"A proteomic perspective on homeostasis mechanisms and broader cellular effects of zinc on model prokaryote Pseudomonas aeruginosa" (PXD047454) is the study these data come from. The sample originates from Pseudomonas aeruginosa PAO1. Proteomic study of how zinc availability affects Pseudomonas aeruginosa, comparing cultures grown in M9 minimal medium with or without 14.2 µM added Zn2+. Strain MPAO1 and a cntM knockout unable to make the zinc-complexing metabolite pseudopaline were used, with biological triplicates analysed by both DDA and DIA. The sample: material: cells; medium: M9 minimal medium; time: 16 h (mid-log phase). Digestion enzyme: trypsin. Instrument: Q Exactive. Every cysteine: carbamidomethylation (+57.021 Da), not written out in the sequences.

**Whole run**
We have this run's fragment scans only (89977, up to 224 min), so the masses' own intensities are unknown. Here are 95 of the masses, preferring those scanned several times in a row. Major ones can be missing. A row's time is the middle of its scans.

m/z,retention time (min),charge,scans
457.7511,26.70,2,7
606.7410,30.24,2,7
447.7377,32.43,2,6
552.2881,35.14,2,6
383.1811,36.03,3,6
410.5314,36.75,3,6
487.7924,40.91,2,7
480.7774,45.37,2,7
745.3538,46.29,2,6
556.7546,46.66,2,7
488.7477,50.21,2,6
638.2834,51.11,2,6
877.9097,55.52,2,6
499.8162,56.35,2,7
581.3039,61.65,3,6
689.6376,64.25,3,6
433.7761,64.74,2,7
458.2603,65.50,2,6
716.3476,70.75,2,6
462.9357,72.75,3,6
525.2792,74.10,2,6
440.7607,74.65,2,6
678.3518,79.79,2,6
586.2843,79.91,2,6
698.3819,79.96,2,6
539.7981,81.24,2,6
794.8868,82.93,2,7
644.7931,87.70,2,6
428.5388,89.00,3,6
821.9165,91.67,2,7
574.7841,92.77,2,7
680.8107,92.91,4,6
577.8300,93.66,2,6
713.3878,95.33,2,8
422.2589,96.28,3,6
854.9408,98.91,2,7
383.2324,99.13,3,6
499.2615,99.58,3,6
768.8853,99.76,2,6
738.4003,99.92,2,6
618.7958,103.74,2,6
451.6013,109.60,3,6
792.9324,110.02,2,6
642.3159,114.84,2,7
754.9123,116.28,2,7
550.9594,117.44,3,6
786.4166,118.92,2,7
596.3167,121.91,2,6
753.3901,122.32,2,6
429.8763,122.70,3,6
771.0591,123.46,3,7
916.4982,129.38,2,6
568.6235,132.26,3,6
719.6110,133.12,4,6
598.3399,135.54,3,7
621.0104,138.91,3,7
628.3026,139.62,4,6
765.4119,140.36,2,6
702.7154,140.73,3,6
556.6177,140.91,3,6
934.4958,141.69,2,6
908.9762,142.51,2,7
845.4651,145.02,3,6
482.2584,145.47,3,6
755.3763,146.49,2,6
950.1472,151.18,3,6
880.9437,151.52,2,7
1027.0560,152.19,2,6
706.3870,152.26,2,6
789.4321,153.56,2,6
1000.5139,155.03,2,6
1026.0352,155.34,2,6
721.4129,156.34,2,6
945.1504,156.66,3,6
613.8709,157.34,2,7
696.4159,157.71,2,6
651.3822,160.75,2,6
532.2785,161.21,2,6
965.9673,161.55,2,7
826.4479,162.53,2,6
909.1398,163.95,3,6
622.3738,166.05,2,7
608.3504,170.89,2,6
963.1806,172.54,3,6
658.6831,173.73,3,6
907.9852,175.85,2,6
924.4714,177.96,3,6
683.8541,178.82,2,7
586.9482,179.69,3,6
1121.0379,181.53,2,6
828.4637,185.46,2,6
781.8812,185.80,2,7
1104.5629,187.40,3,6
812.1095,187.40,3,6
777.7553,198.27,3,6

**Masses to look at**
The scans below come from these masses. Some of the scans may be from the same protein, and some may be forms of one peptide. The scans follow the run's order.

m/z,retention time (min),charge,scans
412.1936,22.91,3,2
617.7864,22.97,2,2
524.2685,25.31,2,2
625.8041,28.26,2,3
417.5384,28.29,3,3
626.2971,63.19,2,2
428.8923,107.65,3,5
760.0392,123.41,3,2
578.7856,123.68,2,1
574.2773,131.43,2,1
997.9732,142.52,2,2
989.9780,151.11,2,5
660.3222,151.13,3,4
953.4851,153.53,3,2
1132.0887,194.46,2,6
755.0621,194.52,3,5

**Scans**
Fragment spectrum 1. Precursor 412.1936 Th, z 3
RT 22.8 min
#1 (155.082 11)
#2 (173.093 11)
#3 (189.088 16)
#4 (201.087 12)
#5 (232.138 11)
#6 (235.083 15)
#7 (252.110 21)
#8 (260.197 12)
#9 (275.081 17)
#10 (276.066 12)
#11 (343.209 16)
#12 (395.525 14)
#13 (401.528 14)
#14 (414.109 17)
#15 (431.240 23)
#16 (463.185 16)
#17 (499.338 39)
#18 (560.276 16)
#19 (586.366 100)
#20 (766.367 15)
Peptide call: CDCNVSVRPK
Reliability: 90%
From: Aspartyl/glutamyl-tRNA(Asn/Gln) amidotransferase subunit B (gatB, Q9HVT7)
Fragment ions: 586.366 is y5, 499.338 is y4, 343.209 is int. SVR, 276.066 is b2

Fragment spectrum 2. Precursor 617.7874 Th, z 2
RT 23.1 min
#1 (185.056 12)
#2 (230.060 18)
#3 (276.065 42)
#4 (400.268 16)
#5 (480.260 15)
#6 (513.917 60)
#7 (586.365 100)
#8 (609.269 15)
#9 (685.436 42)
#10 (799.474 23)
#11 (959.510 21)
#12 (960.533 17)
Peptide call: CDCNVSVRPK
Reliability: 99%
From: Aspartyl/glutamyl-tRNA(Asn/Gln) amidotransferase subunit B (gatB, Q9HVT7)
Fragment ions: 586.365 is y5, 685.436 is y6, 276.065 is b2, 799.474 is y7, 959.510 is y8, 400.268 is y3, 609.269 is prec-NH3 2+, 480.260 is y8 2+

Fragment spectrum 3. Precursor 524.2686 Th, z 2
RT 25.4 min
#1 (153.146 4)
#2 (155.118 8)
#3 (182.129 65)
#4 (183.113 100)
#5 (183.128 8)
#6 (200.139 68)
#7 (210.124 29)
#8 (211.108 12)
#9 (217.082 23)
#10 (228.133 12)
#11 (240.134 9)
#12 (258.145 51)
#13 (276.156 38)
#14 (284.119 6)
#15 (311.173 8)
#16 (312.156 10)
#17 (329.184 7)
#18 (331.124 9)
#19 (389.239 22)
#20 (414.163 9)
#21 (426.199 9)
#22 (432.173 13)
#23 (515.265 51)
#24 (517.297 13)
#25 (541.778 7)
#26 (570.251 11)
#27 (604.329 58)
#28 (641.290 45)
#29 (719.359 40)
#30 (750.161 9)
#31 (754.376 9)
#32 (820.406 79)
Peptide call: QVTDSGAIEK
Reliability: 99%
From: Aspartyl/glutamyl-tRNA(Asn/Gln) amidotransferase subunit B (gatB, Q9HVT7)
Fragment ions: 820.406 is y8, 200.139 is a2, 604.329 is y6, 258.145 is y2-H2O, 515.265 is prec-H2O 2+, 641.290 is b7-H2O, 719.359 is y7, 276.156 is y2, 210.124 is b2-H2O, 217.082 is int. TD, 389.239 is y3, 517.297 is y5, 228.133 is b2, 211.108 is b2-NH3, 570.251 is b6-H2O, 312.156 is b3-NH3, 331.124 is int. DSGA, 426.199 is b4-H2O, 754.376 is b8-H2O, 311.173 is b3-H2O, 329.184 is b3

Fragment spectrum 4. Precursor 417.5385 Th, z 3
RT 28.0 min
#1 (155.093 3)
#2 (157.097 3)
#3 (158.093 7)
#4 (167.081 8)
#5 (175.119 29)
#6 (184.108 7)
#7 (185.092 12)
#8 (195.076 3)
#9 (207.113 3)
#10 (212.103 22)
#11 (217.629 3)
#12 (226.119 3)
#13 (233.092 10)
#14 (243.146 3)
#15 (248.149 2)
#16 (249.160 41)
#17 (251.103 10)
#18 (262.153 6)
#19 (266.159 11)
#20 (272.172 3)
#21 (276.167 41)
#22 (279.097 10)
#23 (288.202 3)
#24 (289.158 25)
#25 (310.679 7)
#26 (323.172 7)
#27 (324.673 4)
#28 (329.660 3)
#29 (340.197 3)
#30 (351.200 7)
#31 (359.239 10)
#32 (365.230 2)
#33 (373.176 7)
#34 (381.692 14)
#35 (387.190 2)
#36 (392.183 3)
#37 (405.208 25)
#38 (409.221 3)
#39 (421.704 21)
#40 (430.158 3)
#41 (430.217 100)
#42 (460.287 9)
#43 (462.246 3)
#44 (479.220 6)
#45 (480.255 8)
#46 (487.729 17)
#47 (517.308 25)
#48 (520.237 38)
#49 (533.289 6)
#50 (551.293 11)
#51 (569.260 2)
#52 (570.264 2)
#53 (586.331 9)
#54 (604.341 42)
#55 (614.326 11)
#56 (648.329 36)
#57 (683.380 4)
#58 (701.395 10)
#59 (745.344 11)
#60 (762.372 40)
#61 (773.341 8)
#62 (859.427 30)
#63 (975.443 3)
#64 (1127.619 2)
Peptide call: LYDPNKDETR
Reliability: 99%
From: Aspartyl/glutamyl-tRNA(Asn/Gln) amidotransferase subunit B (gatB, Q9HVT7)
Fragment ions: 430.217 is y7 2+, 249.160 is a2, 276.167 is y2, 762.372 is y6, 520.237 is y4, 648.329 is y5, 859.427 is y7, 175.119 is y1, 405.208 is y3, 212.103 is int. PN, 421.704 is y7-NH3 2+, 487.729 is y8 2+, 381.692 is y6 2+, 745.344 is y6-NH3, 251.103 is int. YD-CO, 279.097 is int. YD, 184.108 is int. PN-CO, 158.093 is y1-NH3, 373.176 is y6-NH3 2+, 479.220 is b8-H2O 2+, 324.673 is y5 2+, 340.197 is int. PNK, 243.146 is int. NK, 975.443 is b8, 392.183 is b3, 569.260 is y9 2+

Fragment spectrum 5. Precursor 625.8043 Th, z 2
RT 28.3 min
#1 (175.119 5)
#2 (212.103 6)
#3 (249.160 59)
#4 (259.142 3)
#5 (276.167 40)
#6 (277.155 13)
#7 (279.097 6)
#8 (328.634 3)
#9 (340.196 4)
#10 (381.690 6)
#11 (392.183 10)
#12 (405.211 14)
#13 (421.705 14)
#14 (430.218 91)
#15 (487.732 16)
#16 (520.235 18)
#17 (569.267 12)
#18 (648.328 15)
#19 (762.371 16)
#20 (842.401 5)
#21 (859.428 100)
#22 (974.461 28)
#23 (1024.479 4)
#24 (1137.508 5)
The same neutral mass as scan 4, in a different charge state and at about the same time. Shared peaks include scan 4's y4, y5, y6, y6 2+, y7, y7 2+, y8 2+ and y9 2+.
Peptide call: LYDPNKDETR
Reliability: 99%
From: Aspartyl/glutamyl-tRNA(Asn/Gln) amidotransferase subunit B (gatB, Q9HVT7)
Fragment ions: 859.428 is y7, 430.218 is y7 2+, 249.160 is a2, 276.167 is y2, 974.461 is y8, 520.235 is y4, 762.371 is y6, 487.732 is y8 2+, 648.328 is y5, 405.211 is y3, 421.705 is y7-NH3 2+, 277.155 is b2, 569.267 is y9 2+, 392.183 is b3, 212.103 is int. PN, 381.690 is y6 2+, 279.097 is int. YD, 1137.508 is y9, 842.401 is y7-NH3, 175.119 is y1, 340.196 is int. PNK, 259.142 is b2-H2O

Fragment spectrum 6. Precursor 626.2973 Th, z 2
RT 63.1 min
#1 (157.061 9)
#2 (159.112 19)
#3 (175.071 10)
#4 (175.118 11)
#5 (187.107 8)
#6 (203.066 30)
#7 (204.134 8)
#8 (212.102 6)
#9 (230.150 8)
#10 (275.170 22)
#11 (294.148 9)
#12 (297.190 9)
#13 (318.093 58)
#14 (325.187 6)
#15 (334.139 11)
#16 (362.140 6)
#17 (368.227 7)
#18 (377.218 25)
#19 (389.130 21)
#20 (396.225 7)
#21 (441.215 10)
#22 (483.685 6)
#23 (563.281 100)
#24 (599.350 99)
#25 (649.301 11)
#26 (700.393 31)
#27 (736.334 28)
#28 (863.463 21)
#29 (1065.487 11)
Peptide call: SDDAYTPGGLAGK
Reliability: 99%
From: UPF0313 protein PA4928 (PA4928, Q9HUN6)
Fragment ions: 599.350 is y7, 318.093 is b3, 700.393 is y8, 203.066 is b2, 275.170 is y3, 863.463 is y9, 389.130 is b4, 175.071 is a2, 204.134 is y2, 187.107 is y2-NH3, 396.225 is int. PGGLA, 212.102 is int. PGG, 325.187 is int. PGGL

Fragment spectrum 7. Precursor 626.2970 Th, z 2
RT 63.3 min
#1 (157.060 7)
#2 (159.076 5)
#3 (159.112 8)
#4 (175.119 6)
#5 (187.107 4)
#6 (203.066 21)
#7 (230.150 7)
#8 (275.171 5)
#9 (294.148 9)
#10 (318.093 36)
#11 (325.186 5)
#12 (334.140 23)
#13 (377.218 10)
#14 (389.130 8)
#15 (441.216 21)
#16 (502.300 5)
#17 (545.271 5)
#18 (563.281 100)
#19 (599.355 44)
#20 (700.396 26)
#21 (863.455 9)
The same precursor as scan 6 and at about the same time. Shared peaks include that scan's b2, b3, b4, y3, y7, y8 and y9.
Peptide call: SDDAYTPGGLAGK
Reliability: 99%
From: UPF0313 protein PA4928 (PA4928, Q9HUN6)
Fragment ions: 599.355 is y7, 318.093 is b3, 700.396 is y8, 203.066 is b2, 863.455 is y9, 389.130 is b4, 502.300 is y6, 275.171 is y3, 325.186 is int. PGGL, 187.107 is y2-NH3

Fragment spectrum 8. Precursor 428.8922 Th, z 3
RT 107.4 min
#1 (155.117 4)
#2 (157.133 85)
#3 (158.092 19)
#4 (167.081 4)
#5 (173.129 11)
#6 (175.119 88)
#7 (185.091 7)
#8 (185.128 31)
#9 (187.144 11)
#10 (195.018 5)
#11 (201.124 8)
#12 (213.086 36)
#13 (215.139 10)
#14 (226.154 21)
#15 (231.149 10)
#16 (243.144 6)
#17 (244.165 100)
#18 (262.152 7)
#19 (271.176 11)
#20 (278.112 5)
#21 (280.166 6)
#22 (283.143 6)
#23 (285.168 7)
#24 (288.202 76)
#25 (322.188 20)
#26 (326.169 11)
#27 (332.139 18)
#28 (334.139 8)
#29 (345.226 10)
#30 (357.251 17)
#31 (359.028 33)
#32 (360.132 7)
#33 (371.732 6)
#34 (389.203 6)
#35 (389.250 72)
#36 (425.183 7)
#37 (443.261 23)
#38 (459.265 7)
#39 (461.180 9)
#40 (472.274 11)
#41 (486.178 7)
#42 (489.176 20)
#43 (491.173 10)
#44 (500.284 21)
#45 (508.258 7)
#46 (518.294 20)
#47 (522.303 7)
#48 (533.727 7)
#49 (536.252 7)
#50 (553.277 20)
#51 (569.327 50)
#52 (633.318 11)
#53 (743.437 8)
Peptide call: KNYFYPDLPK
Reliability: 99%
From: Aspartyl/glutamyl-tRNA(Asn/Gln) amidotransferase subunit B (gatB, Q9HVT7)
Fragment ions: 244.165 is y2, 569.327 is y5, 226.154 is y2-H2O, 553.277 is b4, 357.251 is y3, 326.169 is int. PDL, 472.274 is y4, 536.252 is b4-NH3, 285.168 is y5 2+, 425.183 is int. NYF, 243.144 is b2

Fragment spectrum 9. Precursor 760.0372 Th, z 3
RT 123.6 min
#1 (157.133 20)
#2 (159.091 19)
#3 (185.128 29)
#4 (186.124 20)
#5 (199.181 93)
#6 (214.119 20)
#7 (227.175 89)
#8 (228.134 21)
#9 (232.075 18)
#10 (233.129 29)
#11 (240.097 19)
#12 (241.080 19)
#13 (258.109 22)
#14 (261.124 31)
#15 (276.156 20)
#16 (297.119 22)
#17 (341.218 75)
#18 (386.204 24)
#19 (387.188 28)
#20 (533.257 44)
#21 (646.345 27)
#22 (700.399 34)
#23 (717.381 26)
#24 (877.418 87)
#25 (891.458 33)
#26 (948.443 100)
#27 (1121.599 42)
Peptide call: IINPYVNTQDTAACAIEQEK
Reliability: 90%
From: UPF0313 protein PA4928 (PA4928, Q9HUN6)
Fragment ions: 948.443 is y8, 199.181 is a2, 227.175 is b2, 877.418 is y7, 341.218 is b3, 533.257 is y4, 700.399 is b6, 261.124 is int. PY, 233.129 is int. PY-CO, 185.128 is int. AI, 387.188 is y3-NH3, 646.345 is y5, 717.381 is y6, 386.204 is y3-H2O, 258.109 is int. EQ, 228.134 is int. IN, 186.124 is int. VN-CO, 214.119 is int. VN, 157.133 is int. AI-CO, 276.156 is y2, 240.097 is int. EQ-H2O, 232.075 is int. AC

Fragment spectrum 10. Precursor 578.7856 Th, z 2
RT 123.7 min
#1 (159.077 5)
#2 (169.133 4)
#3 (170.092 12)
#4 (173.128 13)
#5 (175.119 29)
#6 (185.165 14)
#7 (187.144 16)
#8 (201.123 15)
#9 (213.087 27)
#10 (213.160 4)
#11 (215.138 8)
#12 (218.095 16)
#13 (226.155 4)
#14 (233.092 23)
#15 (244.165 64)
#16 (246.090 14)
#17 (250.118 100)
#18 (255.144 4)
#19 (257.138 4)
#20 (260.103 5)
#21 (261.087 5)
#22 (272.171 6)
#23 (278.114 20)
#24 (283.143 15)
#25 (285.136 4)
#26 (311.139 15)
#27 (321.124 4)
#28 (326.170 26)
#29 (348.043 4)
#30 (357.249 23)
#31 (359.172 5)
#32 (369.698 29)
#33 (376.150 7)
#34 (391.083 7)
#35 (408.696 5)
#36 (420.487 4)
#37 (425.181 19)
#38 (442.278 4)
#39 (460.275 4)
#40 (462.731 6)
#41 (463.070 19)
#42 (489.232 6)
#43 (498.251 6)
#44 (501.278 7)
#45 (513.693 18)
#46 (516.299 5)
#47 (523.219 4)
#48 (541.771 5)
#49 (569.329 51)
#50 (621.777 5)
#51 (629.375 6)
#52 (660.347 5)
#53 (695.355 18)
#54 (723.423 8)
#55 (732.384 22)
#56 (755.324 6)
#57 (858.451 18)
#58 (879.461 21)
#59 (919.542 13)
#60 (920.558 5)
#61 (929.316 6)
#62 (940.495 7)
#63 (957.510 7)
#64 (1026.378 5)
Compared with scan 8, the neutral mass is about 128.10 Da lighter. Shared peaks include that scan's y2, y3 and y5. Shifted by that mass: that scan's b4 to 425.181 (b3 here).
Peptide call: NYFYPDLPK
Reliability: 99%
From: Aspartyl/glutamyl-tRNA(Asn/Gln) amidotransferase subunit B (gatB, Q9HVT7)
Fragment ions: 250.118 is a2, 244.165 is y2, 569.329 is y5, 326.170 is int. PDL, 357.249 is y3, 732.384 is y6, 879.461 is y7, 278.114 is b2, 425.181 is b3, 376.150 is int. YPD, 489.232 is int. YPDL, 261.087 is b2-NH3, 260.103 is b2-H2O, 226.155 is y2-H2O, 523.219 is int. FYPD

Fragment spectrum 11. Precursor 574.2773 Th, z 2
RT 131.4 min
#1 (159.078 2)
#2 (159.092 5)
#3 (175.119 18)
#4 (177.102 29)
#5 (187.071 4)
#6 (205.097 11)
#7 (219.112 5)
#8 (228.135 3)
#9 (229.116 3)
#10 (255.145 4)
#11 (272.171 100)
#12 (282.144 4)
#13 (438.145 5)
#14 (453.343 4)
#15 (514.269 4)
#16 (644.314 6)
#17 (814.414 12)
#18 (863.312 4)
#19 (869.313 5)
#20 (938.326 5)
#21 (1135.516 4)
Peptide call: GFEGIAWDPR
Reliability: 99%
From: DNA-binding protein (PA0319, Q9I6H2)
Fragment ions: 272.171 is y2, 177.102 is a2, 175.119 is y1, 814.414 is y7, 205.097 is b2, 644.314 is y5, 159.092 is imm W, 187.071 is int. EG, 255.145 is y2-NH3, 159.078 is int. EG-CO

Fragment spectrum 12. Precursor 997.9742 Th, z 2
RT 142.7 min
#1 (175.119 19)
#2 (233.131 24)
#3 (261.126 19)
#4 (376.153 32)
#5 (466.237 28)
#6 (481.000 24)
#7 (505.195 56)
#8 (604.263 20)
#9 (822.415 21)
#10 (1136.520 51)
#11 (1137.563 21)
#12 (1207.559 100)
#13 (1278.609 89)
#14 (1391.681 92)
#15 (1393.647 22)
Peptide call: M(+15.99)LDEVLAANAEQVEQYR
Reliability: 99%
From: Aspartyl/glutamyl-tRNA(Asn/Gln) amidotransferase subunit B (gatB, Q9HVT7)
Fragment ions: 1207.559 is y10, 1391.681 is y12, 1278.609 is y11, 505.195 is b4, 1136.520 is y9, 376.153 is b3, 466.237 is y3, 233.131 is a2, 822.415 is y6, 604.263 is b5, 175.119 is y1, 261.126 is b2

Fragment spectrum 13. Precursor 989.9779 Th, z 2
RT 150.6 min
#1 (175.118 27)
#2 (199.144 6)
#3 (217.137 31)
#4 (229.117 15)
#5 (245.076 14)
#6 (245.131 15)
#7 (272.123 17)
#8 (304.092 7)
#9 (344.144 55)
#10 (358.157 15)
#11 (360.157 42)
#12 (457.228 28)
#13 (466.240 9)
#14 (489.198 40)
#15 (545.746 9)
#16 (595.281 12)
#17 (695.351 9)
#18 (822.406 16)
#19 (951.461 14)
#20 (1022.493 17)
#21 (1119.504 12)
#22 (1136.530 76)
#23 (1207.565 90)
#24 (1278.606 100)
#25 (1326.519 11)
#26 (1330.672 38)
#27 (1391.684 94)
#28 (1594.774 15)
Against scan 12, the neutral mass is about 15.99 Da lighter. The peaks in common include that scan's y1, y3, y6, y9, y10, y11 and y12. Moved by the same mass: scan 12's b2 to 245.131, b3 to 360.157, b4 to 489.198.
Peptide call: MLDEVLAANAEQVEQYR
Reliability: 99%
From: Aspartyl/glutamyl-tRNA(Asn/Gln) amidotransferase subunit B (gatB, Q9HVT7)
Fragment ions: 1278.606 is y11, 1391.684 is y12, 1207.565 is y10, 1136.530 is y9, 344.144 is int. DEV, 360.157 is b3, 489.198 is b4, 217.137 is a2, 457.228 is int. LDEV, 175.118 is y1, 1022.493 is y8, 822.406 is y6, 358.157 is int. LDE, 245.131 is b2, 229.117 is int. LD, 245.076 is int. DE, 1119.504 is y9-NH3, 595.281 is y4, 466.240 is y3

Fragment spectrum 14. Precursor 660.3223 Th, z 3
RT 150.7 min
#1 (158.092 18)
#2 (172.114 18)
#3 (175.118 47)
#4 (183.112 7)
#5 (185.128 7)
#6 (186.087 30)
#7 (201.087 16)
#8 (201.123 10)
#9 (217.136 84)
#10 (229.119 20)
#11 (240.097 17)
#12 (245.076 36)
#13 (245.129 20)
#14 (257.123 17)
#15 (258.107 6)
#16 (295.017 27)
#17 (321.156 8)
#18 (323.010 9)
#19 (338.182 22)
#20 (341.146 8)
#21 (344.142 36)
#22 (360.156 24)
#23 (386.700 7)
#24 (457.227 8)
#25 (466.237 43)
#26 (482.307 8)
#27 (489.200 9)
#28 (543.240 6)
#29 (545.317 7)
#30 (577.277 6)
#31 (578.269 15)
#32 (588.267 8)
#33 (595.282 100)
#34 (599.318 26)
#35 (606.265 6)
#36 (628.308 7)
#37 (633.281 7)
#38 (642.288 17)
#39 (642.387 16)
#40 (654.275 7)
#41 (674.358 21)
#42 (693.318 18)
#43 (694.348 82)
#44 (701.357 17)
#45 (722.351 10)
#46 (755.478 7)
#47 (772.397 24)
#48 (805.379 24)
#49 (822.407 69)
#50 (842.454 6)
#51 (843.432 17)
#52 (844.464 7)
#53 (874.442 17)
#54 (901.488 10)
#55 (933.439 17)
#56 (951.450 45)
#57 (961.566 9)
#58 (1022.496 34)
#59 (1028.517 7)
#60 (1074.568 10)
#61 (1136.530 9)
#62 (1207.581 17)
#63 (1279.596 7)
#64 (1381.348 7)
The same neutral mass as scan 13, in a different charge state and at about the same time. Shared peaks include that scan's b4, y1, y3, y4, y6, y8, y9 and y10.
Peptide call: MLDEVLAANAEQVEQYR
Reliability: 99%
From: Aspartyl/glutamyl-tRNA(Asn/Gln) amidotransferase subunit B (gatB, Q9HVT7)
Fragment ions: 595.282 is y4, 217.136 is a2, 694.348 is y5, 822.407 is y6, 175.118 is y1, 951.450 is y7, 466.237 is y3, 245.076 is int. DE, 344.142 is int. DEV, 1022.496 is y8, 186.087 is int. AN, 805.379 is y6-NH3, 772.397 is b7, 360.156 is b3, 338.182 is y2, 229.119 is int. LD, 245.129 is b2, 158.092 is y1-NH3, 933.439 is y7-H2O, 843.432 is b8, 240.097 is int. EQ-H2O, 1207.581 is y10, 257.123 is int. AAN, 701.357 is b6, 201.087 is int. AE, 201.123 is int. LD-CO, 489.200 is b4, 1136.530 is y9, 457.227 is int. LDEV, 588.267 is b5, 321.156 is y2-NH3, 185.128 is int. LA, 1028.517 is b10, 577.277 is y4-H2O, 258.107 is int. EQ

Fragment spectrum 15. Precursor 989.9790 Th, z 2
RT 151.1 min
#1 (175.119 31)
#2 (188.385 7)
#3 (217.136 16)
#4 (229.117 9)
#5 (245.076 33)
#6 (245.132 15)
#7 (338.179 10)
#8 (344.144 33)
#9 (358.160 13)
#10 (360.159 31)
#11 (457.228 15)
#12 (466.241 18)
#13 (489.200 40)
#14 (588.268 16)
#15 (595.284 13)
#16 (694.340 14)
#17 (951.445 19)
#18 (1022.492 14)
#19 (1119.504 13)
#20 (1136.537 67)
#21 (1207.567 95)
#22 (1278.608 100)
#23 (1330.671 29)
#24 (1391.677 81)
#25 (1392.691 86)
The same neutral mass as scan 14, in a different charge state and at about the same time. Shared peaks include scan 14's y2, y3, y4, y5, y7, y8, y9 and y10.
Peptide call: MLDEVLAANAEQVEQYR
Reliability: 99%
From: Aspartyl/glutamyl-tRNA(Asn/Gln) amidotransferase subunit B (gatB, Q9HVT7)
Fragment ions: 1278.608 is y11, 1207.567 is y10, 1392.691 is y12 isotope, 1391.677 is y12, 1136.537 is y9, 489.200 is b4, 245.076 is int. DE, 344.144 is int. DEV, 360.159 is b3, 175.119 is y1, 951.445 is y7, 466.241 is y3, 588.268 is b5, 217.136 is a2, 245.132 is b2, 457.228 is int. LDEV, 1022.492 is y8, 694.340 is y5, 358.160 is int. LDE, 1119.504 is y9-NH3, 595.284 is y4, 338.179 is y2, 229.117 is int. LD

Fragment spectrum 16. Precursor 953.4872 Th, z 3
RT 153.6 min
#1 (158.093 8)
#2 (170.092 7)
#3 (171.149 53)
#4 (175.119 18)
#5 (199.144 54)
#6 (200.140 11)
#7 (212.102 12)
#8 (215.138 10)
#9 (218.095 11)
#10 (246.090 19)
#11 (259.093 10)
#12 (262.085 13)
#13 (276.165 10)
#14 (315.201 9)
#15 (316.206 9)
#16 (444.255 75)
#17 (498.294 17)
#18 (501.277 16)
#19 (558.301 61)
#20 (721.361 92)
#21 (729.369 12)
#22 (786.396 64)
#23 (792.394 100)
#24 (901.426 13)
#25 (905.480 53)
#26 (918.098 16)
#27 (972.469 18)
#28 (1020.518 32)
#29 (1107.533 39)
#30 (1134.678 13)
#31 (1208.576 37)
Peptide call: VVIDAKPLQGLEEEETSDLAYNPATR
Reliability: 99%
From: DNA-binding protein (PA0319, Q9I6H2)
Fragment ions: 792.394 is y7, 721.361 is y6, 444.255 is y4, 558.301 is y5, 199.144 is b2, 905.480 is y8, 171.149 is a2, 1107.533 is y10, 1208.576 is y11, 1020.518 is y9, 175.119 is y1, 498.294 is b5, 1134.678 is b11, 212.102 is int. NP, 200.140 is int. AK, 259.093 is int. EE, 276.165 is y2, 158.093 is y1-NH3

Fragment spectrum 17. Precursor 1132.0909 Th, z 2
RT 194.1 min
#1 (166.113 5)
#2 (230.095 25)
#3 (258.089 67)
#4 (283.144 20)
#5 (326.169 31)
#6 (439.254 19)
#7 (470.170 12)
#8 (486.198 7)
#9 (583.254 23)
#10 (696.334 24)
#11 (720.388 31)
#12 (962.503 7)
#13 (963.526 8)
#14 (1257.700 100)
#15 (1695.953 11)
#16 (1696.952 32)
Peptide call: YFPCPDLLPVVIEPEYLAK
Reliability: 60%
From: Aspartyl/glutamyl-tRNA(Asn/Gln) amidotransferase subunit B (gatB, Q9HVT7), if the peptide is right
Fragment ions: 1257.700 is y11, 258.089 is int. PC, 720.388 is y6, 326.169 is int. PDL, 230.095 is int. PC-CO, 696.334 is int. PCPDLL, 583.254 is int. PCPDL, 283.144 is a2, 439.254 is int. PDLL, 470.170 is int. PCPD, 1695.953 is y15, 962.503 is y8, 486.198 is int. CPDL

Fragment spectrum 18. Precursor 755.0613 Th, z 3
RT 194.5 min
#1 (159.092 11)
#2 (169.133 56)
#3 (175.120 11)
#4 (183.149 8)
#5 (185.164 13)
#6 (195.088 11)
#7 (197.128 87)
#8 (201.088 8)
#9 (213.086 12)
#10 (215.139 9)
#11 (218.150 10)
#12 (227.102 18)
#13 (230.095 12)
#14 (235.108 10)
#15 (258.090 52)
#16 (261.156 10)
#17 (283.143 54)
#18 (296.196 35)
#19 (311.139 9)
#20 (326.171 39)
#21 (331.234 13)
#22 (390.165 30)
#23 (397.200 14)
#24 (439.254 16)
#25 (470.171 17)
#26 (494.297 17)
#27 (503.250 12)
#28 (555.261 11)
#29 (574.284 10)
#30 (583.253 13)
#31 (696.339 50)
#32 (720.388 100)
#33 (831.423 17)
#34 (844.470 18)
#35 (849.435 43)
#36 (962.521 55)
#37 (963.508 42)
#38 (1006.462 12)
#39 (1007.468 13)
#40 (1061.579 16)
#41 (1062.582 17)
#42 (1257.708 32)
Peptide call: YFPCPDLLPVVIEPEYLAK
Reliability: 99%
From: Aspartyl/glutamyl-tRNA(Asn/Gln) amidotransferase subunit B (gatB, Q9HVT7)
Fragment ions: 720.388 is y6, 962.521 is y8, 283.143 is a2, 696.339 is int. PCPDLL, 849.435 is y7, 326.171 is int. PDL, 296.196 is int. PVV, 1257.708 is y11, 390.165 is int. PEY, 494.297 is y4, 831.423 is y7-H2O, 1062.582 is y9 isotope, 470.171 is int. PCPD, 1061.579 is y9, 439.254 is int. PDLL, 1007.468 is b8 isotope, 583.253 is int. PCPDL, 331.234 is y3, 1006.462 is b8, 503.250 is int. PEYL, 218.150 is y2, 574.284 is int. PEYLA, 311.139 is b2

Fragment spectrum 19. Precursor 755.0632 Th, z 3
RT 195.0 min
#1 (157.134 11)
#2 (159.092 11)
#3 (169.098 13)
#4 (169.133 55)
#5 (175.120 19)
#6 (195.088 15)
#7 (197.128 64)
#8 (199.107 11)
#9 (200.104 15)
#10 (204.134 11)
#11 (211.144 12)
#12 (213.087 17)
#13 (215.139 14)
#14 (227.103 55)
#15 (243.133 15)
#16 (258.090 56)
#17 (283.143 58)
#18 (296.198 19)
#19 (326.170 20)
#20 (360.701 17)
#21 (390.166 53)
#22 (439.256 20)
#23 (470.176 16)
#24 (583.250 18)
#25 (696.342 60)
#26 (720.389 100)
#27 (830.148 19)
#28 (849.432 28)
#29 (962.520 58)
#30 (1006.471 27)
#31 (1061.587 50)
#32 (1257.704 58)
Same precursor as scan 18. The peaks in common include scan 18's b8, y6, y7, y8, y9 and y11.
Peptide call: YFPCPDLLPVVIEPEYLAK
Reliability: 90%
From: Aspartyl/glutamyl-tRNA(Asn/Gln) amidotransferase subunit B (gatB, Q9HVT7)
Fragment ions: 720.389 is y6, 696.342 is int. PCPDLL, 283.143 is a2, 1257.704 is y11, 962.520 is y8, 390.166 is int. PEY, 1061.587 is y9, 849.432 is y7, 1006.471 is b8, 326.170 is int. PDL, 439.256 is int. PDLL, 296.198 is int. PVV, 583.250 is int. PCPDL, 360.701 is y6 2+

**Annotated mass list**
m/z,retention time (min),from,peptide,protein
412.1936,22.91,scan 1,CDCNVSVRPK,gatB
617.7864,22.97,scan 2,CDCNVSVRPK,gatB
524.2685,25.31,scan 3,QVTDSGAIEK,gatB
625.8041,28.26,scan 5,LYDPNKDETR,gatB
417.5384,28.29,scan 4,LYDPNKDETR,gatB
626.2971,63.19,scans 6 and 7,SDDAYTPGGLAGK,PA4928
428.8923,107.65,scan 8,KNYFYPDLPK,gatB
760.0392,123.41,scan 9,IINPYVNTQDTAACAIEQEK,PA4928
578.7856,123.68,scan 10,NYFYPDLPK,gatB
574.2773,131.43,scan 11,GFEGIAWDPR,DNA-binding protein (Q9I6H2)
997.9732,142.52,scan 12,M(+15.99)LDEVLAANAEQVEQYR,gatB
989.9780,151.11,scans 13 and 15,MLDEVLAANAEQVEQYR,gatB
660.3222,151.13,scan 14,MLDEVLAANAEQVEQYR,gatB
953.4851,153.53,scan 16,VVIDAKPLQGLEEEETSDLAYNPATR,DNA-binding protein (Q9I6H2)
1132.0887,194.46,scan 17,YFPCPDLLPVVIEPEYLAK (uncertain),"gatB, if the peptide is right"
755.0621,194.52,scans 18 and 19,YFPCPDLLPVVIEPEYLAK,gatB

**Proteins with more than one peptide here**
- Scans 1, 2, 3, 4, 5, 8, 10, 12, 13, 14, 15, 18 and 19: 7 peptides of Aspartyl/glutamyl-tRNA(Asn/Gln) amidotransferase subunit B (gatB, Q9HVT7). These scans cover residues 79-88, 194-203, 250-259, 272-290 and 414-440 of its 481 residues. Scan 17 may belong here too.
- Scans 6, 7 and 9: 2 peptides of UPF0313 protein PA4928 (PA4928, Q9HUN6). These scans cover residues 117-129 and 245-264 of its 747 residues.
- Scans 11 and 16: 2 peptides of DNA-binding protein (PA0319, Q9I6H2). These scans cover residues 79-104 and 189-198 of its 329 residues.